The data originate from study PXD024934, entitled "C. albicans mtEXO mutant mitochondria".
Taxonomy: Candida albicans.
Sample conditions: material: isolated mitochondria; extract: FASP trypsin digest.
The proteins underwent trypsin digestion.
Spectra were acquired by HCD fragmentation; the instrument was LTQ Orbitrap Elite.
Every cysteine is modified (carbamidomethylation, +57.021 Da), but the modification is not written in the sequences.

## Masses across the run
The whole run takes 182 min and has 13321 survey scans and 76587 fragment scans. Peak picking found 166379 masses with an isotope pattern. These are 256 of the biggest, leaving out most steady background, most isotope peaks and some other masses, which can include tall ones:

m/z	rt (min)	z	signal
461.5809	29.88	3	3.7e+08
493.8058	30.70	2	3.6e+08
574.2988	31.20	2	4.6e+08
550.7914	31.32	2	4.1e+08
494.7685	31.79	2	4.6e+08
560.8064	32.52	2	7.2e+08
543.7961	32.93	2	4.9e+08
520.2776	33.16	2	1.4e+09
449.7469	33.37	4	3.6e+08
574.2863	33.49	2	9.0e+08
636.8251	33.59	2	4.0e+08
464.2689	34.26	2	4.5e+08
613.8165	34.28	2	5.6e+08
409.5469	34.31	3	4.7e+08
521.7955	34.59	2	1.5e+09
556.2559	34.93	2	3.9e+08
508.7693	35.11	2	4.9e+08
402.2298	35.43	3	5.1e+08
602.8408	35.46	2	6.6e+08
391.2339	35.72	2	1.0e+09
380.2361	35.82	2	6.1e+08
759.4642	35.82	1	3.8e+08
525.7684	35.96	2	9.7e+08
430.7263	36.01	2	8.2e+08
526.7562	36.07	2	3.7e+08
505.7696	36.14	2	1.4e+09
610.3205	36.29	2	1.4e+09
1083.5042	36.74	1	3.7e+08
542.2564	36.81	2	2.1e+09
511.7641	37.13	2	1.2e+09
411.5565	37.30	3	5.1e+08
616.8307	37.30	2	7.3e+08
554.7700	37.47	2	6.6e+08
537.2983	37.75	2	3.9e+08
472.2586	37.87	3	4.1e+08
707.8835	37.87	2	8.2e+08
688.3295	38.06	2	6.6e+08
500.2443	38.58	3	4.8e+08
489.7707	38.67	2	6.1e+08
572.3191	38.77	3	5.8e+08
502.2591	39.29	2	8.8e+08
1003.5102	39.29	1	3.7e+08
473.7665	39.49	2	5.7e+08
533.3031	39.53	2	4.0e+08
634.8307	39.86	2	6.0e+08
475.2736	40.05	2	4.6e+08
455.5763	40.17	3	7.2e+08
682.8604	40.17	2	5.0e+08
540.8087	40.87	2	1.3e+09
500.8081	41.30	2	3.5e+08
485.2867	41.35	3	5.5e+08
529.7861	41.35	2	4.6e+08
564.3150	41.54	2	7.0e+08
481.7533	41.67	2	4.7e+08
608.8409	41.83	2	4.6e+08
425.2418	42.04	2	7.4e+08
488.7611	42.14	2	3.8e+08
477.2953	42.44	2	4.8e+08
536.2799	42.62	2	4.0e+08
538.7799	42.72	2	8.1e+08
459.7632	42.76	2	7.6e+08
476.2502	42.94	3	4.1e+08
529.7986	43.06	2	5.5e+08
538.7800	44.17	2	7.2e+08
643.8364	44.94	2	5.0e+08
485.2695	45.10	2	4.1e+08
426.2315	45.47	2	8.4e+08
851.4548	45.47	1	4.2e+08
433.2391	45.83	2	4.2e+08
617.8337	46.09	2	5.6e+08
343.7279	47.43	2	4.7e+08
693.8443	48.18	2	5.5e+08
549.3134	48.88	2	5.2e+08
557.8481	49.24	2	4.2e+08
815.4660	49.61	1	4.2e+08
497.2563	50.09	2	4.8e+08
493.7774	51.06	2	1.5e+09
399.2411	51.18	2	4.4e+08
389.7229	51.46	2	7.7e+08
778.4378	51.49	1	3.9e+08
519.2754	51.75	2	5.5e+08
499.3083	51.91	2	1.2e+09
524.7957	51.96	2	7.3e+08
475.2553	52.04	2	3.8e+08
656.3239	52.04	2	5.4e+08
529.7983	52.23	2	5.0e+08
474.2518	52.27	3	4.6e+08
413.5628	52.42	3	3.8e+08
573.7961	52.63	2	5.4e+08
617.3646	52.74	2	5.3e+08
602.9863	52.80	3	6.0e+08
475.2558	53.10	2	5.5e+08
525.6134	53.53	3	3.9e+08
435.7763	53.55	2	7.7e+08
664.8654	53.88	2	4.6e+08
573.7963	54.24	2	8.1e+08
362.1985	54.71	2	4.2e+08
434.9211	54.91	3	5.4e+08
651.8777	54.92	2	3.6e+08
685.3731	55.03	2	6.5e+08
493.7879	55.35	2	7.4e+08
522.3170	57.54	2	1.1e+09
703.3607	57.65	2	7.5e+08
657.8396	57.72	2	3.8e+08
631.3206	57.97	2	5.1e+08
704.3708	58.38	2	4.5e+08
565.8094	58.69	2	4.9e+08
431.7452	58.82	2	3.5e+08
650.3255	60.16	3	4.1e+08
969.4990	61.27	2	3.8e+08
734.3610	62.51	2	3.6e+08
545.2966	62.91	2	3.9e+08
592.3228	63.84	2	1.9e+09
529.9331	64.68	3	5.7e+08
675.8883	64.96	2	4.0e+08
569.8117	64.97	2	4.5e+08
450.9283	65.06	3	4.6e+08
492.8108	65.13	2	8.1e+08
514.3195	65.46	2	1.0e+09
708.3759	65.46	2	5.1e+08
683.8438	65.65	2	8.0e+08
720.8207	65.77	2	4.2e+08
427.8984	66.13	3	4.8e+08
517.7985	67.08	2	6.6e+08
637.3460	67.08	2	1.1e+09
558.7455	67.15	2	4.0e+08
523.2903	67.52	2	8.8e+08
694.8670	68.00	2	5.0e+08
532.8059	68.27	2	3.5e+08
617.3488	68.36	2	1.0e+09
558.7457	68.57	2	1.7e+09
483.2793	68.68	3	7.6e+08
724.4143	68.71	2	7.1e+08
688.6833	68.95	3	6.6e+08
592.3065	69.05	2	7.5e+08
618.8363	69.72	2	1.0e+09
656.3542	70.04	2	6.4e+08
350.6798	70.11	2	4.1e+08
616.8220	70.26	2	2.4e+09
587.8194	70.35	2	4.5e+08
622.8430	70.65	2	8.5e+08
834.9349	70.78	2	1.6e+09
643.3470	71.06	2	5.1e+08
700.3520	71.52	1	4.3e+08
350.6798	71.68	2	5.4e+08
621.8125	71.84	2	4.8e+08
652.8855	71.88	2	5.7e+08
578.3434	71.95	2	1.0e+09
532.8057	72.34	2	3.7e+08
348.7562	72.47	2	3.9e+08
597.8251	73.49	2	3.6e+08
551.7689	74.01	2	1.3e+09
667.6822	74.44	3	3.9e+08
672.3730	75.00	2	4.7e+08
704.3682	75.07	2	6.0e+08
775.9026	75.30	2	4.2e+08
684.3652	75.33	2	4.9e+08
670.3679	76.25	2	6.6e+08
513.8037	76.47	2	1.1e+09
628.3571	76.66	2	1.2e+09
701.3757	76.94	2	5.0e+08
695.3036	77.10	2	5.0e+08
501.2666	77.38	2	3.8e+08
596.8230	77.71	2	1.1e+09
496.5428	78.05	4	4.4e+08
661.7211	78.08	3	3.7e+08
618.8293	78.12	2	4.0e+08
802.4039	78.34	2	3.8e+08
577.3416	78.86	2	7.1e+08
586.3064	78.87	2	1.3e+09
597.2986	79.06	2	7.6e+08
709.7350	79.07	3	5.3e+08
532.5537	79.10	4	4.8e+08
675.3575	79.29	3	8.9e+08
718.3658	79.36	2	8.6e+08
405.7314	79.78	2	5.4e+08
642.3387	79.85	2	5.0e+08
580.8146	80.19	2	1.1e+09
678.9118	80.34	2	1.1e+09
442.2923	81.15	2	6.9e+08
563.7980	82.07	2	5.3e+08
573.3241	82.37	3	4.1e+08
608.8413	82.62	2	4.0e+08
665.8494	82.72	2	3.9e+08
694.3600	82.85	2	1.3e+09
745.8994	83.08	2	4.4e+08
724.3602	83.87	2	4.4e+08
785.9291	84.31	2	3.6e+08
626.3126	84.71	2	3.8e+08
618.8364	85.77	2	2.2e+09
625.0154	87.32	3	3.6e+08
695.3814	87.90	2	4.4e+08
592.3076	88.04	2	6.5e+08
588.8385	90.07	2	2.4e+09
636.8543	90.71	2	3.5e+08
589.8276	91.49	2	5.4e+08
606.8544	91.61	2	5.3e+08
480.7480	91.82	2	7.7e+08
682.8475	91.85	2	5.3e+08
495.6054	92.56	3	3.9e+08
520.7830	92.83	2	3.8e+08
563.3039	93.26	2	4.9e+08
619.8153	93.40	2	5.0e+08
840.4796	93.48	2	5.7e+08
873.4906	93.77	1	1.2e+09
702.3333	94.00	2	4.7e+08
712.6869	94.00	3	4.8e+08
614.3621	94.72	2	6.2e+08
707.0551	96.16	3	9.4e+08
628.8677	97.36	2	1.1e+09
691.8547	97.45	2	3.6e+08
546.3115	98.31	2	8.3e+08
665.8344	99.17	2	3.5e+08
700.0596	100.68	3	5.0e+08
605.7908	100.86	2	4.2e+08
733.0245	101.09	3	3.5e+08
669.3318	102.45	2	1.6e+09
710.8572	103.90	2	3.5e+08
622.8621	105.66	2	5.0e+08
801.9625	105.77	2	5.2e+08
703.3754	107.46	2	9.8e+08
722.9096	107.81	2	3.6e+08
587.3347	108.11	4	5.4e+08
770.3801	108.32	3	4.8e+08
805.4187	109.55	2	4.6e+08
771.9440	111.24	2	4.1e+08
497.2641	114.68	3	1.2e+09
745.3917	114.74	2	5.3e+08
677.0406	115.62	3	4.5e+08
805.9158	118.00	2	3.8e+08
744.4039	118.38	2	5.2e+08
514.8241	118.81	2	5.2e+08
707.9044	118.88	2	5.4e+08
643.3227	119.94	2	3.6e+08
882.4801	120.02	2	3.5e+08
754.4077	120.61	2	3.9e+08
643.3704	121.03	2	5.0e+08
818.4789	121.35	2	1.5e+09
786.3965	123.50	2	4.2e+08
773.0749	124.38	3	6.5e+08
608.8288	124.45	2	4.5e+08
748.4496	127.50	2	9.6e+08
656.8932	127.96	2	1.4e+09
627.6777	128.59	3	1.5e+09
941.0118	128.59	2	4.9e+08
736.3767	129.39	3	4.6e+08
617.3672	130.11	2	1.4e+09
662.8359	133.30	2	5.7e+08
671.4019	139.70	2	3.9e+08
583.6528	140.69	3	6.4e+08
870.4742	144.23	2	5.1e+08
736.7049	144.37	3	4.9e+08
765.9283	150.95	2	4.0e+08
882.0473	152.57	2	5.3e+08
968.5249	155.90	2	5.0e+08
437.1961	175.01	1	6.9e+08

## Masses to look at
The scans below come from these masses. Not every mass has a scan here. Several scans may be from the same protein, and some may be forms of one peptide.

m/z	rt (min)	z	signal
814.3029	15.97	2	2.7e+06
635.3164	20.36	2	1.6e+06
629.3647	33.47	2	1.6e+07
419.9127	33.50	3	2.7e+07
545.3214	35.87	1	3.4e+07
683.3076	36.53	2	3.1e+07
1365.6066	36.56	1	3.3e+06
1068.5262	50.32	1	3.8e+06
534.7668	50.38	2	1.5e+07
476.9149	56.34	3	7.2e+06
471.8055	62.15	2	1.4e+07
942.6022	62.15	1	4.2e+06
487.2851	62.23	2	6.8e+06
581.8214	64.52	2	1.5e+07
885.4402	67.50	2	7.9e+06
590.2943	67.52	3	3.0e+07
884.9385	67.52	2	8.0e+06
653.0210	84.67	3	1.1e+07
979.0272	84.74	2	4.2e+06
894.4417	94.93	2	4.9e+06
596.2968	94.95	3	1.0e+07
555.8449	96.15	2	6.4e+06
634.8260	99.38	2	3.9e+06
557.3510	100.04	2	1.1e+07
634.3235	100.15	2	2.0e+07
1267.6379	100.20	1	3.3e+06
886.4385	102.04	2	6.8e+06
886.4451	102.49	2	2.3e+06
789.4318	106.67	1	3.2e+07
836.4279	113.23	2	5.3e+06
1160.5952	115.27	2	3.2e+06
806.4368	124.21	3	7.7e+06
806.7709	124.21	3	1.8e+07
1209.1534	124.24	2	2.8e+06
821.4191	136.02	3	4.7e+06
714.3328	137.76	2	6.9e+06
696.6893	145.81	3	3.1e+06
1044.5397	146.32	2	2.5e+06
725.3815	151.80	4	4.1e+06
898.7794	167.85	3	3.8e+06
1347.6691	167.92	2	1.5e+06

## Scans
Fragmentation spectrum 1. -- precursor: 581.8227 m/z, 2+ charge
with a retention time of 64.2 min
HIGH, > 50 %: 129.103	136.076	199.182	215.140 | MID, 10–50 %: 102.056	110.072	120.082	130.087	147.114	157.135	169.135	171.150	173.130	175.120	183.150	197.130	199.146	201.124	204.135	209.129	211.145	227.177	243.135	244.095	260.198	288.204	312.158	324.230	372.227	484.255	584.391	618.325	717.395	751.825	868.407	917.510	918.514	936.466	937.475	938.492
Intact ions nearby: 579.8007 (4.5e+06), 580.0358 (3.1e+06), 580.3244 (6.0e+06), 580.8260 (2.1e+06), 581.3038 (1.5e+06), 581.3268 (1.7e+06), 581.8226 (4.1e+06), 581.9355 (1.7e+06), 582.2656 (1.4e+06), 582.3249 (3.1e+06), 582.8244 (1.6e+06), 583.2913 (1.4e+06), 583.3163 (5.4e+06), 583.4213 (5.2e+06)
First choice: LILQCYPAGK, 0.90
From: Protein EFR3 (EFR3, Q5APG7)
Fragment assignments: 147.11 [y1]; 204.14 [y2]; 372.23 [y4]; 936.47 [y8]; 227.18 [b2]; 129.10 [y1-H2O]; 130.09 [y1-NH3]; 199.18 [a2]; 136.08 [imm Y]; 937.48 [y8 isotope]

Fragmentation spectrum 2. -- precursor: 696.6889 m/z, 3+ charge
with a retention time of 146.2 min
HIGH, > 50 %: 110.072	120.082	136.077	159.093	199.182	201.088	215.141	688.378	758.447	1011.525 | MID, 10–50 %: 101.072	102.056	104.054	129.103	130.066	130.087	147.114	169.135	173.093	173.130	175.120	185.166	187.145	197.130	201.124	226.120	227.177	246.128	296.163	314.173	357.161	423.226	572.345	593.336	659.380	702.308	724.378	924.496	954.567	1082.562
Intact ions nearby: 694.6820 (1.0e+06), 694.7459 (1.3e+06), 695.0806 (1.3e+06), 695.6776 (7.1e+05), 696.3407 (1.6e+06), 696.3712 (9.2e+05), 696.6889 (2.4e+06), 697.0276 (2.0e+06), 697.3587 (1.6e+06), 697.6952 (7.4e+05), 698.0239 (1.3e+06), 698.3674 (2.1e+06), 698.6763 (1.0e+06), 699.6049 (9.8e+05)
First choice: EISPMQFWDPVVSPQISK, 0.90
From: ATPase expression protein 1 (AEP1, A0A1D8PPI1)
Fragment assignments: 147.11 [y1]; 572.35 [y5]; 659.38 [y6]; 758.45 [y7]; 954.57 [y9]; 129.10 [y1-H2O]; 130.09 [y1-NH3]; 102.06 [a1]; 215.14 [a2]; 357.16 [PMQ internal]; 101.07 [imm Q]; 104.05 [imm M]; 120.08 [imm F]; 159.09 [imm W]

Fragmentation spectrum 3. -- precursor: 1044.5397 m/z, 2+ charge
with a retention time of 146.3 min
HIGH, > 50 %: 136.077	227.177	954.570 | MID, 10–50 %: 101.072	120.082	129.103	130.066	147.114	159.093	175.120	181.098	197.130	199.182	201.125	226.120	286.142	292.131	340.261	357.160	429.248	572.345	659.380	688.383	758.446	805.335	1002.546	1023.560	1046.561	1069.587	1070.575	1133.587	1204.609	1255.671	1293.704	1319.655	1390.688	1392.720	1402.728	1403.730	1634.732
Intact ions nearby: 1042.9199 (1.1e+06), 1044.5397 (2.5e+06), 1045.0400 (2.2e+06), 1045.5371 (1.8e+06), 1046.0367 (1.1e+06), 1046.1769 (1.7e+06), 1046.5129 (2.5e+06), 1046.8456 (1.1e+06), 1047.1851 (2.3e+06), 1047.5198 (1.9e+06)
Same neutral mass as scan 2, at another charge and at about the same time. Recurring here: that scan's y1, y5, y6, y7 and y9.
First choice: EISPMQFWDPVVSPQISK, 0.90
From: ATPase expression protein 1 (AEP1, A0A1D8PPI1)
Fragment assignments: 147.11 [y1]; 572.35 [y5]; 659.38 [y6]; 758.45 [y7]; 954.57 [y9]; 1069.59 [y10]; 1255.67 [y11]; 1402.73 [y12]; 129.10 [y1-H2O]; 357.16 [PMQ internal]; 805.34 [PMQFWD internal]; 101.07 [imm Q]; 120.08 [imm F]; 159.09 [imm W]; 1403.73 [y12 isotope]
Looks chimeric with: LIILDEADAMTNVAQNSLR [z=2] - 175.12 [y1]; 227.18 [b2]; 340.26 [b3]; 688.38 [y6]; 1002.55 [y9]; 1133.59 [y10]; 1390.69 [y13]

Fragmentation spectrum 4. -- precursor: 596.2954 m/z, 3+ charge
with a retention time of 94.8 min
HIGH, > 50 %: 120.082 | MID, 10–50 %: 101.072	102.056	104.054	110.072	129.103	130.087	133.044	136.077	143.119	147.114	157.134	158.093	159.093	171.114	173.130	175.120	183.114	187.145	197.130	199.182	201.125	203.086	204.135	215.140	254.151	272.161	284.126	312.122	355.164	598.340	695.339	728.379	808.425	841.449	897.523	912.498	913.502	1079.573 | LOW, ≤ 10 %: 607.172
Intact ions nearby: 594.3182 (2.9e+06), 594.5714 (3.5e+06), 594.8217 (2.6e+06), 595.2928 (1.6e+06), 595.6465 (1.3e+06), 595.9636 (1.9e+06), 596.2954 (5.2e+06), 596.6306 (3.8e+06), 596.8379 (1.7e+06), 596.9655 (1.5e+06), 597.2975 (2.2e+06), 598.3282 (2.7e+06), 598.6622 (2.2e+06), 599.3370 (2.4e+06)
First choice: CSDEDVAISLIQHTAK, 0.60
From: Transcription factor NDT80 (NDT80, Q5ACU9), if the peptide is right
Fragment assignments: 147.11 [y1]; 897.52 [y8]; 607.17 [b5]; 129.10 [y1-H2O]; 130.09 [y1-NH3]; 201.13 [y2-NH3]; 133.04 [a1]; 101.07 [imm Q]; 102.06 [imm E]; 110.07 [imm H]

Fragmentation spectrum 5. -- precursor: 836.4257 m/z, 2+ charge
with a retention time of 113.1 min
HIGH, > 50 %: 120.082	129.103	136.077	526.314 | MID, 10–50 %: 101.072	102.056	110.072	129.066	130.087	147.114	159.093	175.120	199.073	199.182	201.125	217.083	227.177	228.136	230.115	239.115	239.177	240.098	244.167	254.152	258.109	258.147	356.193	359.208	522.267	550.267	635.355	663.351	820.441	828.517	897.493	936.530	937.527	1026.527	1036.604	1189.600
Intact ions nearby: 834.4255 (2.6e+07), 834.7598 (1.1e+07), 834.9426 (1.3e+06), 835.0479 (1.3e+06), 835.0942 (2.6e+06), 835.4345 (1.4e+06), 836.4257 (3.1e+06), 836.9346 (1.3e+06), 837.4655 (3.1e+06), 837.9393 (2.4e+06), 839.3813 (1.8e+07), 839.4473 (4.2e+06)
First choice: LNQYLGATAFDMSIK, 0.60
From: Lmo1p (LMO1, A0A1D8PR98), if the peptide is right
Fragment assignments: 147.11 [y1]; 228.14 [b2]; 356.19 [b3]; 129.10 [y1-H2O]; 130.09 [y1-NH3]; 230.12 [GAT internal]; 101.07 [imm Q]; 120.08 [imm F]; 136.08 [imm Y]

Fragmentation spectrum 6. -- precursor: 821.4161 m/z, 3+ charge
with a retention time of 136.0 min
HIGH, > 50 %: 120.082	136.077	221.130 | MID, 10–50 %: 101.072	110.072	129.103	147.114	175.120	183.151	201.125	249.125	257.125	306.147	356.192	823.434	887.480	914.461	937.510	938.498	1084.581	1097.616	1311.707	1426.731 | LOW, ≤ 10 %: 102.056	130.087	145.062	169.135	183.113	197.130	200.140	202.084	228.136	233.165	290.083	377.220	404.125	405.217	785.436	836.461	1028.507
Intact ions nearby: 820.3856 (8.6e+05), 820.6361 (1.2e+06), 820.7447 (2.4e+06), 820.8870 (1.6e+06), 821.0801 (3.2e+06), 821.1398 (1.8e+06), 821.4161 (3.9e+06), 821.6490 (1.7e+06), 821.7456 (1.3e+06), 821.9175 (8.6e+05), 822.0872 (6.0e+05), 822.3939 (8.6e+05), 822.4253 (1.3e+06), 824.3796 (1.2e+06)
First choice: TFGVLCENLDGGLFTGDKEFIK via the M+2 peak, 0.90
From: Protein EFR3 (EFR3, Q5APG7)
Fragment assignments: 147.11 [y1]; 836.46 [y7]; 937.51 [y8]; 1084.58 [y9]; 1311.71 [y12]; 1426.73 [y13]; 1028.51 [y18^2]; 249.13 [b2]; 306.15 [b3]; 405.22 [b4]; 129.10 [y1-H2O]; 130.09 [y1-NH3]; 221.13 [a2]; 377.22 [a4]; 200.14 [NL-CO internal]; 228.14 [NL internal]; 290.08 [CE internal]; 404.13 [CEN internal]; 102.06 [imm E]; 120.08 [imm F]

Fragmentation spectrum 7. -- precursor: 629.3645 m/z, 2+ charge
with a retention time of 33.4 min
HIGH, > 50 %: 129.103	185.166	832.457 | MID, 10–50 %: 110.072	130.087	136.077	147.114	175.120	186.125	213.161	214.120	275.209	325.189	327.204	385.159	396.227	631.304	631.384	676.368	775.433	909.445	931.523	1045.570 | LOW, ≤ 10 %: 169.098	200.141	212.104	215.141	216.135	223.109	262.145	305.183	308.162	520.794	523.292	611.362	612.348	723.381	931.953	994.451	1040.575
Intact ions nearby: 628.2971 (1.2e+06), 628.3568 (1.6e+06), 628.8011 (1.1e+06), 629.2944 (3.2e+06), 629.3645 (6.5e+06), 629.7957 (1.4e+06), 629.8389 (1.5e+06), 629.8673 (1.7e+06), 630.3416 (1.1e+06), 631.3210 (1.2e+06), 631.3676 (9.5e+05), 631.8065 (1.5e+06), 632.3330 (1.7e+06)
First choice: IVNVGGATGVDKK, 0.99
From: Lmo1p (LMO1, A0A1D8PR98)
Fragment assignments: 147.11 [y1]; 275.21 [y2]; 775.43 [y8]; 832.46 [y9]; 931.52 [y10]; 1045.57 [y11]; 523.29 [y11^2]; 213.16 [b2]; 327.20 [b3]; 129.10 [y1-H2O]; 130.09 [y1-NH3]; 185.17 [a2]; 214.12 [VGG internal]

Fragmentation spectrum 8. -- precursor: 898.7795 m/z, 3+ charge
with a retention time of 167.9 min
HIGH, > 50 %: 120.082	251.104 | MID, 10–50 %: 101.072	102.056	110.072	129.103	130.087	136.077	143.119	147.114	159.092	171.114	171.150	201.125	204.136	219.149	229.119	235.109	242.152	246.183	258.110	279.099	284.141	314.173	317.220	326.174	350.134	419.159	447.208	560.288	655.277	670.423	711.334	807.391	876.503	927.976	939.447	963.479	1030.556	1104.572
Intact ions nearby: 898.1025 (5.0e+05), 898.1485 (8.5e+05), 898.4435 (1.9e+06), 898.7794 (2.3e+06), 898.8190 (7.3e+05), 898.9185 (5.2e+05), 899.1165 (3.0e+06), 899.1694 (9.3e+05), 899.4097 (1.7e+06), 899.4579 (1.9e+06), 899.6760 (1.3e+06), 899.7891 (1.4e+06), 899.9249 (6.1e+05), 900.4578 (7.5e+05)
First choice: DYASFALAGAIGCGATHGAMTPIDVVK via the M+1 peak, 0.90
From: Mitochondrial thiamine pyrophosphate carrier 1 (MIR1, Q5AP79)
Fragment assignments: 147.11 [y1]; 246.18 [y2]; 670.42 [y6]; 1030.56 [y10]; 807.39 [y16^2]; 927.98 [y19^2]; 963.48 [y20^2]; 279.10 [b2]; 350.13 [b3]; 655.28 [b6]; 129.10 [y1-H2O]; 130.09 [y1-NH3]; 419.16 [b4-H2O]; 251.10 [a2]; 143.12 [IG-CO internal]; 171.11 [IG internal]; 201.13 [ID-CO internal]; 229.12 [ID internal]; 235.11 [YA internal]; 242.15 [LAG internal]; 314.17 [DVV internal]; 326.17 [PID internal]; 110.07 [imm H]; 120.08 [imm F]; 136.08 [imm Y]

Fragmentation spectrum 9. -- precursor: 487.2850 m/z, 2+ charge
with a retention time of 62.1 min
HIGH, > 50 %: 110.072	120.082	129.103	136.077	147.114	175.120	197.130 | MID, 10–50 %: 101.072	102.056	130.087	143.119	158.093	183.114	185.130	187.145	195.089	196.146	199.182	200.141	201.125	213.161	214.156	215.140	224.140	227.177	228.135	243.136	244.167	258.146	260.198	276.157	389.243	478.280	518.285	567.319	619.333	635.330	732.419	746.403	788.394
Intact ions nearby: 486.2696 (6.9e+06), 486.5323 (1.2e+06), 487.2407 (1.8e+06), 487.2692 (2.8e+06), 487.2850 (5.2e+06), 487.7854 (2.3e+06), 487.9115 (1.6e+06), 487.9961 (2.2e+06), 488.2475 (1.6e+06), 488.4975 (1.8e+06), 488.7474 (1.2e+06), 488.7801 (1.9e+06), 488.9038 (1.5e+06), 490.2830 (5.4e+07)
First choice: QLLTEIEK, 0.99
From: Protein EFR3 (EFR3, Q5APG7)
Fragment assignments: 147.11 [y1]; 276.16 [y2]; 389.24 [y3]; 518.29 [y4]; 619.33 [y5]; 732.42 [y6]; 129.10 [y1-H2O]; 130.09 [y1-NH3]; 258.15 [y2-H2O]; 224.14 [b2-H2O]; 567.32 [b5-H2O]; 101.07 [a1]; 214.16 [a2]; 478.28 [precursor-H2O^2]; 102.06 [imm E]

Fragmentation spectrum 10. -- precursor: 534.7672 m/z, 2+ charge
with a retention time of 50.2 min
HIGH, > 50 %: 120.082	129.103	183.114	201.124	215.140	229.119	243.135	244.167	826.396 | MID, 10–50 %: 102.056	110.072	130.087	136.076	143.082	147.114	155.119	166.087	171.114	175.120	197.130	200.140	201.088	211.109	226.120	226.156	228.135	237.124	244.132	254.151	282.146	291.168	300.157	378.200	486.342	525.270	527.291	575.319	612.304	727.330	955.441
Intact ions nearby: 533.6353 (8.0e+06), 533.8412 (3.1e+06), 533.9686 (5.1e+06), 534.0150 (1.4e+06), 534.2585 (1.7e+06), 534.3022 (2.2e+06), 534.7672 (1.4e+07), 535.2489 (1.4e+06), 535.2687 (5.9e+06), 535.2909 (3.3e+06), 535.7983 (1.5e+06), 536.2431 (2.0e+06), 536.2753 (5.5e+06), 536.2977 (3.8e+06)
First choice: IEVDSFSGSK, 0.99
From: Large ribosomal subunit protein eL24 (RPL24A, Q5A6A1)
Fragment assignments: 147.11 [y1]; 291.17 [y3]; 378.20 [y4]; 525.27 [y5]; 612.30 [y6]; 727.33 [y7]; 826.40 [y8]; 955.44 [y9]; 243.14 [b2]; 129.10 [y1-H2O]; 130.09 [y1-NH3]; 215.14 [a2]; 102.06 [imm E]; 120.08 [imm F]

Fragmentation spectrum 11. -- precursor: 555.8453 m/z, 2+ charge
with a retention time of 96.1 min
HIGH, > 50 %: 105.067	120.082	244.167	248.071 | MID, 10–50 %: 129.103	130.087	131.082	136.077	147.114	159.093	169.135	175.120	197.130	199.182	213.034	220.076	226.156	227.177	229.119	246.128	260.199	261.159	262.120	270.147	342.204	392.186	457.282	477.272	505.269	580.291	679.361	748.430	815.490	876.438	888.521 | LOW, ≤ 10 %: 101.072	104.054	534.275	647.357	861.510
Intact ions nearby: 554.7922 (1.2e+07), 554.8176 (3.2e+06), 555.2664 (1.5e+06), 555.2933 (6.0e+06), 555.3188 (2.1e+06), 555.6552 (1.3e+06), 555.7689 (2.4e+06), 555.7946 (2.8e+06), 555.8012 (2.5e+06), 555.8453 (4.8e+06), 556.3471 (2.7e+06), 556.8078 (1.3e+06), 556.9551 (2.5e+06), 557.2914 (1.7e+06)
First choice: VPVVEIVDIK, 0.90
From: Lmo1p (LMO1, A0A1D8PR98)
Fragment assignments: 147.11 [y1]; 260.20 [y2]; 815.49 [y7]; 197.13 [b2]; 129.10 [y1-H2O]; 130.09 [y1-NH3]; 169.14 [a2]

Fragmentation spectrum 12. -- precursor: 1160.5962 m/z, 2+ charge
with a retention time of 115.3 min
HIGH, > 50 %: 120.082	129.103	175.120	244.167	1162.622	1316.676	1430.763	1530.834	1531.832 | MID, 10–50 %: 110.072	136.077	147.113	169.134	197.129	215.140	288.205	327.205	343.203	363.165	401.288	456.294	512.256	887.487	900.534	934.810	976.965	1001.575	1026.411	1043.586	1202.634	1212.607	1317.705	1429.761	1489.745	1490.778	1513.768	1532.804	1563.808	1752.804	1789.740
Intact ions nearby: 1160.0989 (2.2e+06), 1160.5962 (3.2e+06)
First choice: LMEGNMITLNSNTGSNQILLR via the M+1 peak, 0.50; else LMEGN(+0.98)MITLNSNTGSNQILLR, 0.35
From: Lmo1p (LMO1, A0A1D8PR98)
Fragment assignments for the first candidate: 175.12 [y1]; 288.21 [y2]; 401.29 [y3]; 900.53 [y8]; 1001.58 [y9]; 1202.63 [y11]; 1316.68 [y12]; 1429.76 [y13]; 1530.83 [y14]; 1513.77 [y14-NH3]; 1430.76 [y13 isotope]; 1531.83 [y14 isotope]

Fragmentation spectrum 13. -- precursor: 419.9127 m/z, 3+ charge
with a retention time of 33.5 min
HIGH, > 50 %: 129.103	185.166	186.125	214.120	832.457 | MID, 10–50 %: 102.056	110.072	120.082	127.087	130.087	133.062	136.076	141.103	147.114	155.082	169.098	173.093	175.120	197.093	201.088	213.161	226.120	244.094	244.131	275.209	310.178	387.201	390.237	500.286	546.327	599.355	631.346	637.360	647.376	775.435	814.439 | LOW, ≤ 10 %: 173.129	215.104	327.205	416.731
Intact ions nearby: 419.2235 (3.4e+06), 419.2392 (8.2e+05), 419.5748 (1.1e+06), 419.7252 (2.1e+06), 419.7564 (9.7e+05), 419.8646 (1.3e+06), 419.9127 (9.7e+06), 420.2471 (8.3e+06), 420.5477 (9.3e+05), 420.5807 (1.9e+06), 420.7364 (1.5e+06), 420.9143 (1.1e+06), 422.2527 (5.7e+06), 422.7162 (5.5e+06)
The same neutral mass as scan 7, at another charge and at about the same time. Shared peaks include that scan's b2, b3, y1, y2, y8 and y9.
First choice: IVNVGGATGVDKK, 0.99
From: Lmo1p (LMO1, A0A1D8PR98)
Fragment assignments: 147.11 [y1]; 275.21 [y2]; 390.24 [y3]; 546.33 [y5]; 647.38 [y6]; 775.44 [y8]; 832.46 [y9]; 416.73 [y9^2]; 213.16 [b2]; 327.21 [b3]; 129.10 [y1-H2O]; 130.09 [y1-NH3]; 814.44 [y9-H2O]; 310.18 [b3-NH3]; 185.17 [a2]; 214.12 [VGG internal]

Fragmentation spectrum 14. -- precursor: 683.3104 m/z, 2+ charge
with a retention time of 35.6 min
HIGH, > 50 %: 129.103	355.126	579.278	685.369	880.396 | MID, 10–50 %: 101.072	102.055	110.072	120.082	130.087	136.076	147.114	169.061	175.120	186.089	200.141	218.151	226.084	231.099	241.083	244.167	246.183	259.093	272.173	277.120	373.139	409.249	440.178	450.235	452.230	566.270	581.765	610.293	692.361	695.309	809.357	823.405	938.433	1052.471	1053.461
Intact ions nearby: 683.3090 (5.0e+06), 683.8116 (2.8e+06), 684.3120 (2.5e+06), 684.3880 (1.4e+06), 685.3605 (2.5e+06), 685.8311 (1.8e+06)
First choice: ANQNDMLESSTR, 0.99
From: Transcription factor NDT80 (NDT80, Q5ACU9)
Fragment assignments: 175.12 [y1]; 450.24 [y4]; 579.28 [y5]; 692.36 [y6]; 823.41 [y7]; 938.43 [y8]; 1052.47 [y9]; 186.09 [b2]; 581.77 [y10-H2O^2]; 169.06 [b2-NH3]; 101.07 [imm Q]; 102.06 [imm E]
Looks chimeric with: EENLANENNYR [z=2] - 259.09 [b2]; 373.14 [b3]; 452.23 [y3]; 566.27 [y4]; 809.36 [y6]; 880.40 [y7]

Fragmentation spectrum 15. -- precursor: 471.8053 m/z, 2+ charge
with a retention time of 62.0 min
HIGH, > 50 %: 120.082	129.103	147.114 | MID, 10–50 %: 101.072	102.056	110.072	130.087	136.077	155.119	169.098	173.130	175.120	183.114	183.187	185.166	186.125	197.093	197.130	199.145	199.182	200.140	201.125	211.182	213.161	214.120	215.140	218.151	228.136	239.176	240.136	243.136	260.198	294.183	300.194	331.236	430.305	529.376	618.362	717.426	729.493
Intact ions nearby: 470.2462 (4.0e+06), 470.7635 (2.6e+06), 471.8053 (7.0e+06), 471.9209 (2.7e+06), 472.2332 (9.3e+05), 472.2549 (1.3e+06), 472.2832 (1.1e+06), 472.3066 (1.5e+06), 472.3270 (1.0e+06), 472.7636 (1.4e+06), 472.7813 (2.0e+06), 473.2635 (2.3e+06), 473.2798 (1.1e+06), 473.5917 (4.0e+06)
First choice: VNSIVVLAK, 0.99
From: Lmo1p (LMO1, A0A1D8PR98)
Fragment assignments: 147.11 [y1]; 218.15 [y2]; 331.24 [y3]; 430.31 [y4]; 529.38 [y5]; 729.49 [y7]; 214.12 [b2]; 129.10 [y1-H2O]; 130.09 [y1-NH3]; 200.14 [y2-H2O]; 201.13 [y2-NH3]; 197.09 [b2-NH3]; 186.13 [a2]; 300.19 [SIV internal]

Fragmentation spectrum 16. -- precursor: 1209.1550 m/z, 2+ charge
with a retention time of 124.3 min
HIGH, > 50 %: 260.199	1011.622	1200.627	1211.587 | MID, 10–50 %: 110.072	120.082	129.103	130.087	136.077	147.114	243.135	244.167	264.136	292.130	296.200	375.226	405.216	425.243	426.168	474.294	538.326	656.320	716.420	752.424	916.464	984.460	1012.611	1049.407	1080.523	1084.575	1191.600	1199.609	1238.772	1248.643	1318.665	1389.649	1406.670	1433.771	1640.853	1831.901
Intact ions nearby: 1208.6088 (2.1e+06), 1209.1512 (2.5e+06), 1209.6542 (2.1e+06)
First choice: QYLESEDNSIKVPVVEIVDIK, 0.90
From: Lmo1p (LMO1, A0A1D8PR98)
Fragment assignments: 147.11 [y1]; 260.20 [y2]; 375.23 [y3]; 474.29 [y4]; 716.42 [y6]; 1011.62 [y9]; 1238.77 [y11]; 292.13 [b2]; 405.22 [b3]; 1406.67 [b12]; 129.10 [y1-H2O]; 130.09 [y1-NH3]; 1049.41 [b9-NH3]; 1389.65 [b12-NH3]; 264.14 [a2]; 1200.63 [precursor-NH3^2]; 243.14 [LE internal]; 296.20 [VPV internal]; 425.24 [PVVE internal]; 538.33 [PVVEI internal]; 136.08 [imm Y]

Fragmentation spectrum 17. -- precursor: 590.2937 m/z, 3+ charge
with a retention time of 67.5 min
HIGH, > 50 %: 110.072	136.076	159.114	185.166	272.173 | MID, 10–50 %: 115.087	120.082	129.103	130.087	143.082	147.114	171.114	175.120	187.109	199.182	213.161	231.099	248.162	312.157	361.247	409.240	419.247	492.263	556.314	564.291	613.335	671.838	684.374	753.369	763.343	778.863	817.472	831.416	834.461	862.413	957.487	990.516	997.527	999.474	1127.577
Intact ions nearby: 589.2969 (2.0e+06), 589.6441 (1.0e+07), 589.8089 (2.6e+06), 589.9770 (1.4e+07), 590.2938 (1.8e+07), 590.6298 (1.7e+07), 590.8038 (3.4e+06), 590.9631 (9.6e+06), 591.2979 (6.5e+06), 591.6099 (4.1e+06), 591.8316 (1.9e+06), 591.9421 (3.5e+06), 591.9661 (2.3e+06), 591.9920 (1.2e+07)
First choice: VLTENNVHVDNDLMR, 0.90
From: ATPase expression protein 1 (AEP1, A0A1D8PPI1)
Fragment assignments: 175.12 [y1]; 419.25 [y3]; 763.34 [y6]; 862.41 [y7]; 999.47 [y8]; 778.86 [y13^2]; 213.16 [b2]; 185.17 [a2]; 110.07 [imm H]

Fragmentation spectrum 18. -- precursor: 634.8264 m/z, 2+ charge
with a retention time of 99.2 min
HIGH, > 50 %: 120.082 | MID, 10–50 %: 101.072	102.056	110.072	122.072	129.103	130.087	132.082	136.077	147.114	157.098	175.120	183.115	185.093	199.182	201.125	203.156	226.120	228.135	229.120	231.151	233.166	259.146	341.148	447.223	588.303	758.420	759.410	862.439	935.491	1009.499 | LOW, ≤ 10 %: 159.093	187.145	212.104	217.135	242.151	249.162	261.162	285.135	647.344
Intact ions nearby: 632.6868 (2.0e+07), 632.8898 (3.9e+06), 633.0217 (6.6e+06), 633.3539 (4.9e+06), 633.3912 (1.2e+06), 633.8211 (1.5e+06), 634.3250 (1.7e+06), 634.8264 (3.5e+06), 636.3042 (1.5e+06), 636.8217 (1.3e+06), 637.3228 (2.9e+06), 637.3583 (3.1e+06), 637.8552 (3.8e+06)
First choice: SPFSFLPNETK via the M+2 peak, 0.60
From: ATPase expression protein 1 (AEP1, A0A1D8PPI1), if the peptide is right
Fragment assignments: 147.11 [y1]; 588.30 [y5]; 935.49 [y8]; 185.09 [b2]; 129.10 [y1-H2O]; 130.09 [y1-NH3]; 157.10 [a2]; 341.15 [PNE internal]; 102.06 [imm E]; 120.08 [imm F]

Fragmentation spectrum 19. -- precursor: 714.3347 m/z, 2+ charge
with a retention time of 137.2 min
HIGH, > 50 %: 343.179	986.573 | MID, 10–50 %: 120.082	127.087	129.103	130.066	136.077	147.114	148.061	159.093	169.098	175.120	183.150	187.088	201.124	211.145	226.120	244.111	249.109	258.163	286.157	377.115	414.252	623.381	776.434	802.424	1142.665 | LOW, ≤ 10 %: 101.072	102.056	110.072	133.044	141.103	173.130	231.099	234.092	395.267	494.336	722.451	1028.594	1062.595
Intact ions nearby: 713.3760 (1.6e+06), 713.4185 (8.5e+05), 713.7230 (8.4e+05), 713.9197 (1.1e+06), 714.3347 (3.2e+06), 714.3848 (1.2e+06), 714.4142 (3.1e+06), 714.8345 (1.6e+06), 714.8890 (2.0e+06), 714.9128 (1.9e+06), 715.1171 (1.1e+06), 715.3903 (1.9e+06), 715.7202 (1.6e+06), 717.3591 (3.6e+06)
First choice: CTDLWTDIFEK, 0.60
From: Lmo1p (LMO1, A0A1D8PR98), if the peptide is right
Fragment assignments: 147.11 [y1]; 377.12 [b3]; 129.10 [y1-H2O]; 133.04 [a1]; 234.09 [a2]; 102.06 [imm E]; 120.08 [imm F]; 159.09 [imm W]

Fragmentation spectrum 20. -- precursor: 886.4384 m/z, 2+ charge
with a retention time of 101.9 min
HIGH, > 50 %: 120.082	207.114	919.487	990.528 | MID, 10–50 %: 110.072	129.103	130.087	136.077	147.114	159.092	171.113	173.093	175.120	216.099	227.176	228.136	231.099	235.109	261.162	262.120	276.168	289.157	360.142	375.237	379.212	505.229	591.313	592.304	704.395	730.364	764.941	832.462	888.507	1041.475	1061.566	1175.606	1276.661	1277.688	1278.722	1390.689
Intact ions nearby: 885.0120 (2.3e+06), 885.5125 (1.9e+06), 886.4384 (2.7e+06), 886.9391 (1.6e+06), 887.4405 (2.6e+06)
First choice: SFFNTNAASQISEVTR, 0.99
From: Protein EFR3 (EFR3, Q5APG7)
Fragment assignments: 175.12 [y1]; 276.17 [y2]; 375.24 [y3]; 591.31 [y5]; 704.40 [y6]; 832.46 [y7]; 919.49 [y8]; 990.53 [y9]; 1061.57 [y10]; 1175.61 [y11]; 1276.66 [y12]; 1390.69 [y13]; 235.11 [b2]; 207.11 [a2]; 216.10 [NT internal]; 262.12 [FN internal]; 120.08 [imm F]

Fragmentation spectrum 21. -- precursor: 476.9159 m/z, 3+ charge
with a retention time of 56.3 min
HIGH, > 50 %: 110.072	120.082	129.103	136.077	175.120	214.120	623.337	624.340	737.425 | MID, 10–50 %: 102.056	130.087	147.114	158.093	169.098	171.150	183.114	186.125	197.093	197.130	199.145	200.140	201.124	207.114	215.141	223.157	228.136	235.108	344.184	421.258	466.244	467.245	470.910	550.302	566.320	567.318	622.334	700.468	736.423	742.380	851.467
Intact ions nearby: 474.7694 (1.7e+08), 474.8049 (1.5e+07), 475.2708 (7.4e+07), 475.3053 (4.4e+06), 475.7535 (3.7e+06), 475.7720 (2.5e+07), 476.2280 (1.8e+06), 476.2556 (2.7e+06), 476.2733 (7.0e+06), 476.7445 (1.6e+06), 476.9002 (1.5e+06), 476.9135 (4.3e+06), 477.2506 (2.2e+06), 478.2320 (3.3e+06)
First choice: ELDREVHEFVR, 0.90
From: Lmo1p (LMO1, A0A1D8PR98)
Fragment assignments: 175.12 [y1]; 421.26 [y3]; 550.30 [y4]; 344.18 [y5^2]; 742.38 [b6]; 158.09 [y1-NH3]; 102.06 [a1]; 215.14 [a2]; 470.91 [precursor-H2O^3]; 110.07 [imm H]; 120.08 [imm F]

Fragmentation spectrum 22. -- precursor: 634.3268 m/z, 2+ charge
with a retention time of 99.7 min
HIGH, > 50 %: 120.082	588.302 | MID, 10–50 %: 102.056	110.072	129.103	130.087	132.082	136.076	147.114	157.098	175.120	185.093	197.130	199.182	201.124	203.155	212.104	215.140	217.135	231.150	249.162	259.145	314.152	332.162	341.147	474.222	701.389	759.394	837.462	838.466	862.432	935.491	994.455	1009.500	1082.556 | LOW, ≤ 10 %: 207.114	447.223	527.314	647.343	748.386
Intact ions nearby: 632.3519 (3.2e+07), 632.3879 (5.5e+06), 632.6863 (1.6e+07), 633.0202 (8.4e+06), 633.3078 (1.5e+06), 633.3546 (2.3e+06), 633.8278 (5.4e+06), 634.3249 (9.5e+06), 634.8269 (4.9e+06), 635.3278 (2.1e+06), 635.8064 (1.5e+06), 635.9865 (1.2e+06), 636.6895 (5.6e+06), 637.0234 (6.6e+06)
First choice: SPFSFLPNETK via the M+1 peak, 0.99
From: ATPase expression protein 1 (AEP1, A0A1D8PPI1)
Fragment assignments: 147.11 [y1]; 588.30 [y5]; 701.39 [y6]; 935.49 [y8]; 1082.56 [y9]; 185.09 [b2]; 332.16 [b3]; 129.10 [y1-H2O]; 130.09 [y1-NH3]; 474.22 [y4-NH3]; 314.15 [b3-H2O]; 157.10 [a2]; 212.10 [PN internal]; 341.15 [PNE internal]; 102.06 [imm E]; 120.08 [imm F]

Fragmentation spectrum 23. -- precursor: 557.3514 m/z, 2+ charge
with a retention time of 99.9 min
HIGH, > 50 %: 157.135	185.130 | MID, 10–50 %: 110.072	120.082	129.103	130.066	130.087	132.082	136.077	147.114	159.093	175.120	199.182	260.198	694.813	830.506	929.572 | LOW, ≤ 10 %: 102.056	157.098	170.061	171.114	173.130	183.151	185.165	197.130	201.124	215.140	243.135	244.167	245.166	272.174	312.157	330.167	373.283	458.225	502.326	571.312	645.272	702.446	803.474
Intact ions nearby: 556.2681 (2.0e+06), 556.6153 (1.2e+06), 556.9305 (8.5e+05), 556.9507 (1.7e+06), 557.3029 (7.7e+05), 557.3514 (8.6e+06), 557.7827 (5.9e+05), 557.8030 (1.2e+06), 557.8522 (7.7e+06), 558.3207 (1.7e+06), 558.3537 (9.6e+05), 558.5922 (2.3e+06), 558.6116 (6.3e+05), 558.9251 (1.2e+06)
First choice: AIVGASLELIK, 0.99
From: Large ribosomal subunit protein eL24 (RPL24A, Q5A6A1)
Fragment assignments: 147.11 [y1]; 260.20 [y2]; 373.28 [y3]; 502.33 [y4]; 702.45 [y6]; 830.51 [y8]; 929.57 [y9]; 185.13 [b2]; 129.10 [y1-H2O]; 130.09 [y1-NH3]; 157.14 [a2]; 157.10 [VG internal]; 173.13 [SL-CO internal]; 201.12 [SL internal]; 215.14 [LE-CO internal]; 243.14 [LE internal]; 312.16 [SLE-H2O internal]; 330.17 [SLE internal]; 102.06 [imm E]

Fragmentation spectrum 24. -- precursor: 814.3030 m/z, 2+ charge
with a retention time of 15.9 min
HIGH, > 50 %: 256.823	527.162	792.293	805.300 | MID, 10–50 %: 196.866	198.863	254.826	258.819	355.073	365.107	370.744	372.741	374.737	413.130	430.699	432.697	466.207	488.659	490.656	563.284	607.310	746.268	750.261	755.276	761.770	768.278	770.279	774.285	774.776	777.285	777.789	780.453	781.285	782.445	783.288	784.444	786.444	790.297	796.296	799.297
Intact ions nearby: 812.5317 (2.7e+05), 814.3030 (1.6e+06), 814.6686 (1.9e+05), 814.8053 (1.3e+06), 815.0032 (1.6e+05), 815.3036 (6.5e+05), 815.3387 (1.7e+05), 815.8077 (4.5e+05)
First choice: no confident match

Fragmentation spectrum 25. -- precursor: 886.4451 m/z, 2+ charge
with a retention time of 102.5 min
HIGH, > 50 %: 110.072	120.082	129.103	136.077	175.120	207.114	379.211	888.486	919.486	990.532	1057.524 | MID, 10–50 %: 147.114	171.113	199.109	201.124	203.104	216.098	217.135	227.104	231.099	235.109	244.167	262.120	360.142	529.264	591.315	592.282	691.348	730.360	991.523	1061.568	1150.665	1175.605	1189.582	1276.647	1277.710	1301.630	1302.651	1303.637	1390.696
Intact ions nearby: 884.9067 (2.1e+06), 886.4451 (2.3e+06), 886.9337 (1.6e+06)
Same precursor as scan 20. The peaks in common include that scan's y1, y5, y8, y9, y10, y11, y12 and y13.
First choice: SFFNTNAASQISEVTR, 0.90
From: Protein EFR3 (EFR3, Q5APG7)
Fragment assignments: 175.12 [y1]; 591.32 [y5]; 919.49 [y8]; 990.53 [y9]; 1061.57 [y10]; 1175.61 [y11]; 1276.65 [y12]; 1390.70 [y13]; 235.11 [b2]; 207.11 [a2]; 120.08 [imm F]

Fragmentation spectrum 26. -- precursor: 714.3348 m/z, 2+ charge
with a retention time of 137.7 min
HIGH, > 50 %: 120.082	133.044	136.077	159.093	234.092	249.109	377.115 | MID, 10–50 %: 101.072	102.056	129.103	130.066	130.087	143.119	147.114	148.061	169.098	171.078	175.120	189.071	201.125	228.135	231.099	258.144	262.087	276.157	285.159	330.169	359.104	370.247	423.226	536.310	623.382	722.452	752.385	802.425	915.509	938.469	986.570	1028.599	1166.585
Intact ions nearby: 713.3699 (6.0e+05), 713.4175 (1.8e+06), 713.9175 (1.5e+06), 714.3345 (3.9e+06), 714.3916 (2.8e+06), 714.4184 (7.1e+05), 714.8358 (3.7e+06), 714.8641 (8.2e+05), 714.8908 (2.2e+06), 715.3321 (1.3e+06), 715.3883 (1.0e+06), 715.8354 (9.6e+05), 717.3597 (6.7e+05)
First choice: CTDLWTDIFEK, 0.99
From: Lmo1p (LMO1, A0A1D8PR98)
Fragment assignments: 147.11 [y1]; 276.16 [y2]; 423.23 [y3]; 536.31 [y4]; 752.39 [y6]; 938.47 [y7]; 1166.59 [y9]; 262.09 [b2]; 377.12 [b3]; 129.10 [y1-H2O]; 130.09 [y1-NH3]; 258.14 [y2-H2O]; 359.10 [b3-H2O]; 133.04 [a1]; 234.09 [a2]; 330.17 [TDL internal]; 102.06 [imm E]; 120.08 [imm F]; 159.09 [imm W]
Looks chimeric with: GIGGILLSPVTGWR [z=2] - 175.12 [y1]; 228.14 [b3]; 285.16 [b4]; 802.43 [y7]; 915.51 [y8]; 1028.60 [y9]

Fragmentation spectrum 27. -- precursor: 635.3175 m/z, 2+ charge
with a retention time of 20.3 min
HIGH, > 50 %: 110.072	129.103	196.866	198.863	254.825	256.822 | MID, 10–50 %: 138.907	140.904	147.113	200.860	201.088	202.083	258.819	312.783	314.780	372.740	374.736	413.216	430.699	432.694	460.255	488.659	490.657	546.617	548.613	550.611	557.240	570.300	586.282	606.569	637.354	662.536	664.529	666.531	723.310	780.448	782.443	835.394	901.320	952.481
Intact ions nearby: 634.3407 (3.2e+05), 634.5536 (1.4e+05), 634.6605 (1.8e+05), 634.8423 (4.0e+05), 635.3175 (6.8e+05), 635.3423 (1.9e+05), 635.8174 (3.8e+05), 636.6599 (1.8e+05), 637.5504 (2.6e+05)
First choice: no peptide assigned

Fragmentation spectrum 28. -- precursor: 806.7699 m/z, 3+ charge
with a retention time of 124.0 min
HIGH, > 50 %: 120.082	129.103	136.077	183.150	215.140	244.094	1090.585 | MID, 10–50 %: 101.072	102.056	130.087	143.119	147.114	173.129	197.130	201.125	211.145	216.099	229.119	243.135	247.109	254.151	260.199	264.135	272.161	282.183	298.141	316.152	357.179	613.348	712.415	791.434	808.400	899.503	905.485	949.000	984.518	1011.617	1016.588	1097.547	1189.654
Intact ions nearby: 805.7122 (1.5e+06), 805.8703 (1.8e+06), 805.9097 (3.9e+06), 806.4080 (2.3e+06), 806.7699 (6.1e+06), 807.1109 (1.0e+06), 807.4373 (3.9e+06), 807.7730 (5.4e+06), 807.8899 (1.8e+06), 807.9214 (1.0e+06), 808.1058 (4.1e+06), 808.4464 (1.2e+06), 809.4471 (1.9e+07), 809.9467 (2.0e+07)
First choice: QYLESEDNSIKVPVVEIVDIK via the M+1 peak, 0.55
From: Lmo1p (LMO1, A0A1D8PR98), if the peptide is right
Fragment assignments: 147.11 [y1]; 260.20 [y2]; 1011.62 [y9]; 129.10 [y1-H2O]; 130.09 [y1-NH3]; 101.07 [a1]; 264.14 [a2]; 102.06 [imm E]; 136.08 [imm Y]

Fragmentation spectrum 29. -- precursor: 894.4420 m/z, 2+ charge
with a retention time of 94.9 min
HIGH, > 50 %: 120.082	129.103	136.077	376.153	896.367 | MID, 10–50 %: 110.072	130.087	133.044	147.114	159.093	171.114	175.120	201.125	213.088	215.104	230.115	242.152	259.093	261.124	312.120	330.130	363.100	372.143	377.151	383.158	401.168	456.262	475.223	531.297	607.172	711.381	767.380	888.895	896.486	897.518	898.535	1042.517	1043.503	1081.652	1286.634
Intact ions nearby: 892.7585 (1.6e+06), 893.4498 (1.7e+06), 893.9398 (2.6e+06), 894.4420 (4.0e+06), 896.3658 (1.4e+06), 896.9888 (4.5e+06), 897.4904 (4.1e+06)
First choice: CSDEDVAISLIQHTAK via the M+1 peak, 0.90
From: Transcription factor NDT80 (NDT80, Q5ACU9)
Fragment assignments: 147.11 [y1]; 456.26 [y4]; 897.52 [y8]; 1081.65 [y10]; 363.10 [b3]; 607.17 [b5]; 129.10 [y1-H2O]; 130.09 [y1-NH3]; 201.13 [y2-NH3]; 133.04 [a1]; 110.07 [imm H]

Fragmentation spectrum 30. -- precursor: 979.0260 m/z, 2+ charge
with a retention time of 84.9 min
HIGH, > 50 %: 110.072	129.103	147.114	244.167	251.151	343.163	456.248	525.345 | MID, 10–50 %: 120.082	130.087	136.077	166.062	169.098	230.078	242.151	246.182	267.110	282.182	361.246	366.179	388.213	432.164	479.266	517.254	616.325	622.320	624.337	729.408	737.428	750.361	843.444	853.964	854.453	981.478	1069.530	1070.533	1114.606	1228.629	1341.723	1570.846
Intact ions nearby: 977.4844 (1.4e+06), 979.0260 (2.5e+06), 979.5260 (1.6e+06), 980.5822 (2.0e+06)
First choice: IHHEVINPEEVSDLVVK, 0.99
From: ATPase expression protein 1 (AEP1, A0A1D8PPI1)
Fragment assignments: 147.11 [y1]; 246.18 [y2]; 1114.61 [y10]; 1228.63 [y11]; 1341.72 [y12]; 853.96 [y15^2]; 251.15 [b2]; 388.21 [b3]; 517.25 [b4]; 616.33 [b5]; 729.41 [b6]; 843.44 [b7]; 1069.53 [b9]; 750.36 [b13^2]; 129.10 [y1-H2O]; 130.09 [y1-NH3]; 267.11 [HE internal]; 366.18 [HEV internal]; 456.25 [EVIN internal]; 479.27 [HEVI internal]; 110.07 [imm H]; 1070.53 [b9 isotope]

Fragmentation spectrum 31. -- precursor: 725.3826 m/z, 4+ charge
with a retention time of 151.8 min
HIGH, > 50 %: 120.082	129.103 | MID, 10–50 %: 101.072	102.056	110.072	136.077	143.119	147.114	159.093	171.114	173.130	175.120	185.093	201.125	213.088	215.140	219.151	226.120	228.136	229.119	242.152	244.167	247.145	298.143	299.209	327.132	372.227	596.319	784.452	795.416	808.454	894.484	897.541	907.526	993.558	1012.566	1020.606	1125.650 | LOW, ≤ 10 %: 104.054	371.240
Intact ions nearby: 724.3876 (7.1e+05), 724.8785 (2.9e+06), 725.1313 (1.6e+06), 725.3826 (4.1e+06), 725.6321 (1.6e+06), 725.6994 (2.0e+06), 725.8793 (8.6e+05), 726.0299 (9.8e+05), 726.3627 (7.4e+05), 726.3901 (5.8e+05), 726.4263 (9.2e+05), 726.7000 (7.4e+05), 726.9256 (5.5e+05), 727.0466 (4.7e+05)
First choice: IKPENIEEFACGNNFLIVWLHPQK via the M+2 peak, 0.55
From: Protein EFR3 (EFR3, Q5APG7), if the peptide is right
Fragment assignments: 147.11 [y1]; 372.23 [y3]; 808.45 [y6]; 907.53 [y7]; 1020.61 [y8]; 129.10 [y1-H2O]; 101.07 [imm Q]; 102.06 [imm E]; 110.07 [imm H]; 120.08 [imm F]; 159.09 [imm W]

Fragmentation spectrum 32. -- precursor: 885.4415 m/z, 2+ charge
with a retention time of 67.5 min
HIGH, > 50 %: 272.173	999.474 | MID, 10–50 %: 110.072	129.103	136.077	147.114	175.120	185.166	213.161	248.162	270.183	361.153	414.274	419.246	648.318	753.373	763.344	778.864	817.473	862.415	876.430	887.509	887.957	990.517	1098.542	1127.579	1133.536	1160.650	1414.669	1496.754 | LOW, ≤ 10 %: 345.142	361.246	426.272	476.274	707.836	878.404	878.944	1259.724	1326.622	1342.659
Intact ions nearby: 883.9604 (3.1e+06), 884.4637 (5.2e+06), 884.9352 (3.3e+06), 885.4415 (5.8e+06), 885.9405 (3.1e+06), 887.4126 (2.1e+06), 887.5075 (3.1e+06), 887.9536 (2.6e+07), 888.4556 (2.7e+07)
First choice: VLTENNVHVDNDLMR via the M+1 peak, 0.99
From: ATPase expression protein 1 (AEP1, A0A1D8PPI1)
Fragment assignments: 175.12 [y1]; 419.25 [y3]; 648.32 [y5]; 763.34 [y6]; 862.42 [y7]; 999.47 [y8]; 1098.54 [y9]; 1326.62 [y11]; 778.86 [y13^2]; 213.16 [b2]; 185.17 [a2]; 876.43 [precursor-NH3^2]; 345.14 [TEN internal]; 110.07 [imm H]

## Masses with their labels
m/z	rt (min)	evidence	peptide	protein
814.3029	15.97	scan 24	unlabelled	-
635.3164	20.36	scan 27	unlabelled	-
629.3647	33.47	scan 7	IVNVGGATGVDKK	LMO1
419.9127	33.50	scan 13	IVNVGGATGVDKK	LMO1
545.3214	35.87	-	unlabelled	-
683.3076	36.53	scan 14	ANQNDMLESSTR	NDT80
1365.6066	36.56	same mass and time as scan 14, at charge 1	ANQNDMLESSTR	NDT80
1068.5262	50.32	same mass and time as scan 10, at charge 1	IEVDSFSGSK	RPL24A
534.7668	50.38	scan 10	IEVDSFSGSK	RPL24A
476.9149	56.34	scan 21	ELDREVHEFVR	LMO1
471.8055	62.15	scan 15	VNSIVVLAK	LMO1
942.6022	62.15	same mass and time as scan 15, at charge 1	VNSIVVLAK	LMO1
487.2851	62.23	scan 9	QLLTEIEK	EFR3
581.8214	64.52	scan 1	LILQCYPAGK	EFR3
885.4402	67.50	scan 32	VLTENNVHVDNDLMR via the M+1 peak	AEP1
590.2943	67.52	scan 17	VLTENNVHVDNDLMR	AEP1
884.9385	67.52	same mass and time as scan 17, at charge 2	VLTENNVHVDNDLMR	AEP1
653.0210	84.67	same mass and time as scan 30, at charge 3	IHHEVINPEEVSDLVVK	AEP1
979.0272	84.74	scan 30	IHHEVINPEEVSDLVVK	AEP1
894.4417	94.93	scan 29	CSDEDVAISLIQHTAK via the M+1 peak	NDT80
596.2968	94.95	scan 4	CSDEDVAISLIQHTAK (uncertain)	NDT80, if the peptide is right
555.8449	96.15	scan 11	VPVVEIVDIK	LMO1
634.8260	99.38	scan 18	SPFSFLPNETK via the M+2 peak (uncertain)	AEP1, if the peptide is right
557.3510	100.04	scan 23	AIVGASLELIK	RPL24A
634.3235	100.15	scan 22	SPFSFLPNETK via the M+1 peak	AEP1
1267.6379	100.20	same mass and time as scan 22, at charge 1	SPFSFLPNETK via the M+1 peak	AEP1
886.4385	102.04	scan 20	SFFNTNAASQISEVTR	EFR3
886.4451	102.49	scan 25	SFFNTNAASQISEVTR	EFR3
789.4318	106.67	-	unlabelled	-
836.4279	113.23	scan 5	LNQYLGATAFDMSIK (uncertain)	LMO1, if the peptide is right
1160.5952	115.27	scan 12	LMEGNMITLNSNTGSNQILLR via the M+1 peak (uncertain)	LMO1
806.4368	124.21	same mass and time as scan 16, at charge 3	QYLESEDNSIKVPVVEIVDIK	LMO1
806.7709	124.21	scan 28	QYLESEDNSIKVPVVEIVDIK via the M+1 peak (uncertain)	LMO1, if the peptide is right
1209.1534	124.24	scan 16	QYLESEDNSIKVPVVEIVDIK	LMO1
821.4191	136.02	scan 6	TFGVLCENLDGGLFTGDKEFIK via the M+2 peak	EFR3
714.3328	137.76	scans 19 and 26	CTDLWTDIFEK	LMO1
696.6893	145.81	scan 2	EISPMQFWDPVVSPQISK	AEP1
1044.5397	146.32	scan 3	EISPMQFWDPVVSPQISK	AEP1
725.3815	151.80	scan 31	IKPENIEEFACGNNFLIVWLHPQK via the M+2 peak (uncertain)	EFR3, if the peptide is right
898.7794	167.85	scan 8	DYASFALAGAIGCGATHGAMTPIDVVK via the M+1 peak	MIR1
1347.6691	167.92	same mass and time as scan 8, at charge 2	DYASFALAGAIGCGATHGAMTPIDVVK via the M+1 peak	MIR1

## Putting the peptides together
- Scans 1, 6, 9, 20 and 25: 4 peptides of Protein EFR3 (EFR3, Q5APG7). These scans cover residues 11-20, 115-136, 263-278 and 751-758 of its 958 residues. Scan 31 may belong here too.
- Scans 2, 3, 17, 22, 30 and 32: 4 peptides of ATPase expression protein 1 (AEP1, A0A1D8PPI1). These scans cover residues 23-33, 62-78, 134-151 and 398-412 of its 416 residues. Scan 18 may belong here too.
- Scans 7, 11, 12, 13, 15, 16, 21 and 26: 7 peptides of Lmo1p (LMO1, A0A1D8PR98). These scans cover residues 51-59, 322-332, 435-445, 452-472 and 478-511 of its 614 residues. Scans 5, 19 and 28 may belong here too.
- Scans 10 and 23: 2 peptides of Large ribosomal subunit protein eL24 (RPL24A, Q5A6A1). These scans cover residues 3-12 and 81-91 of its 155 residues.
- Scans 14 and 29: 2 peptides of Transcription factor NDT80 (NDT80, Q5ACU9). These scans cover residues 178-189 and 328-343 of its 504 residues. Scan 4 may belong here too.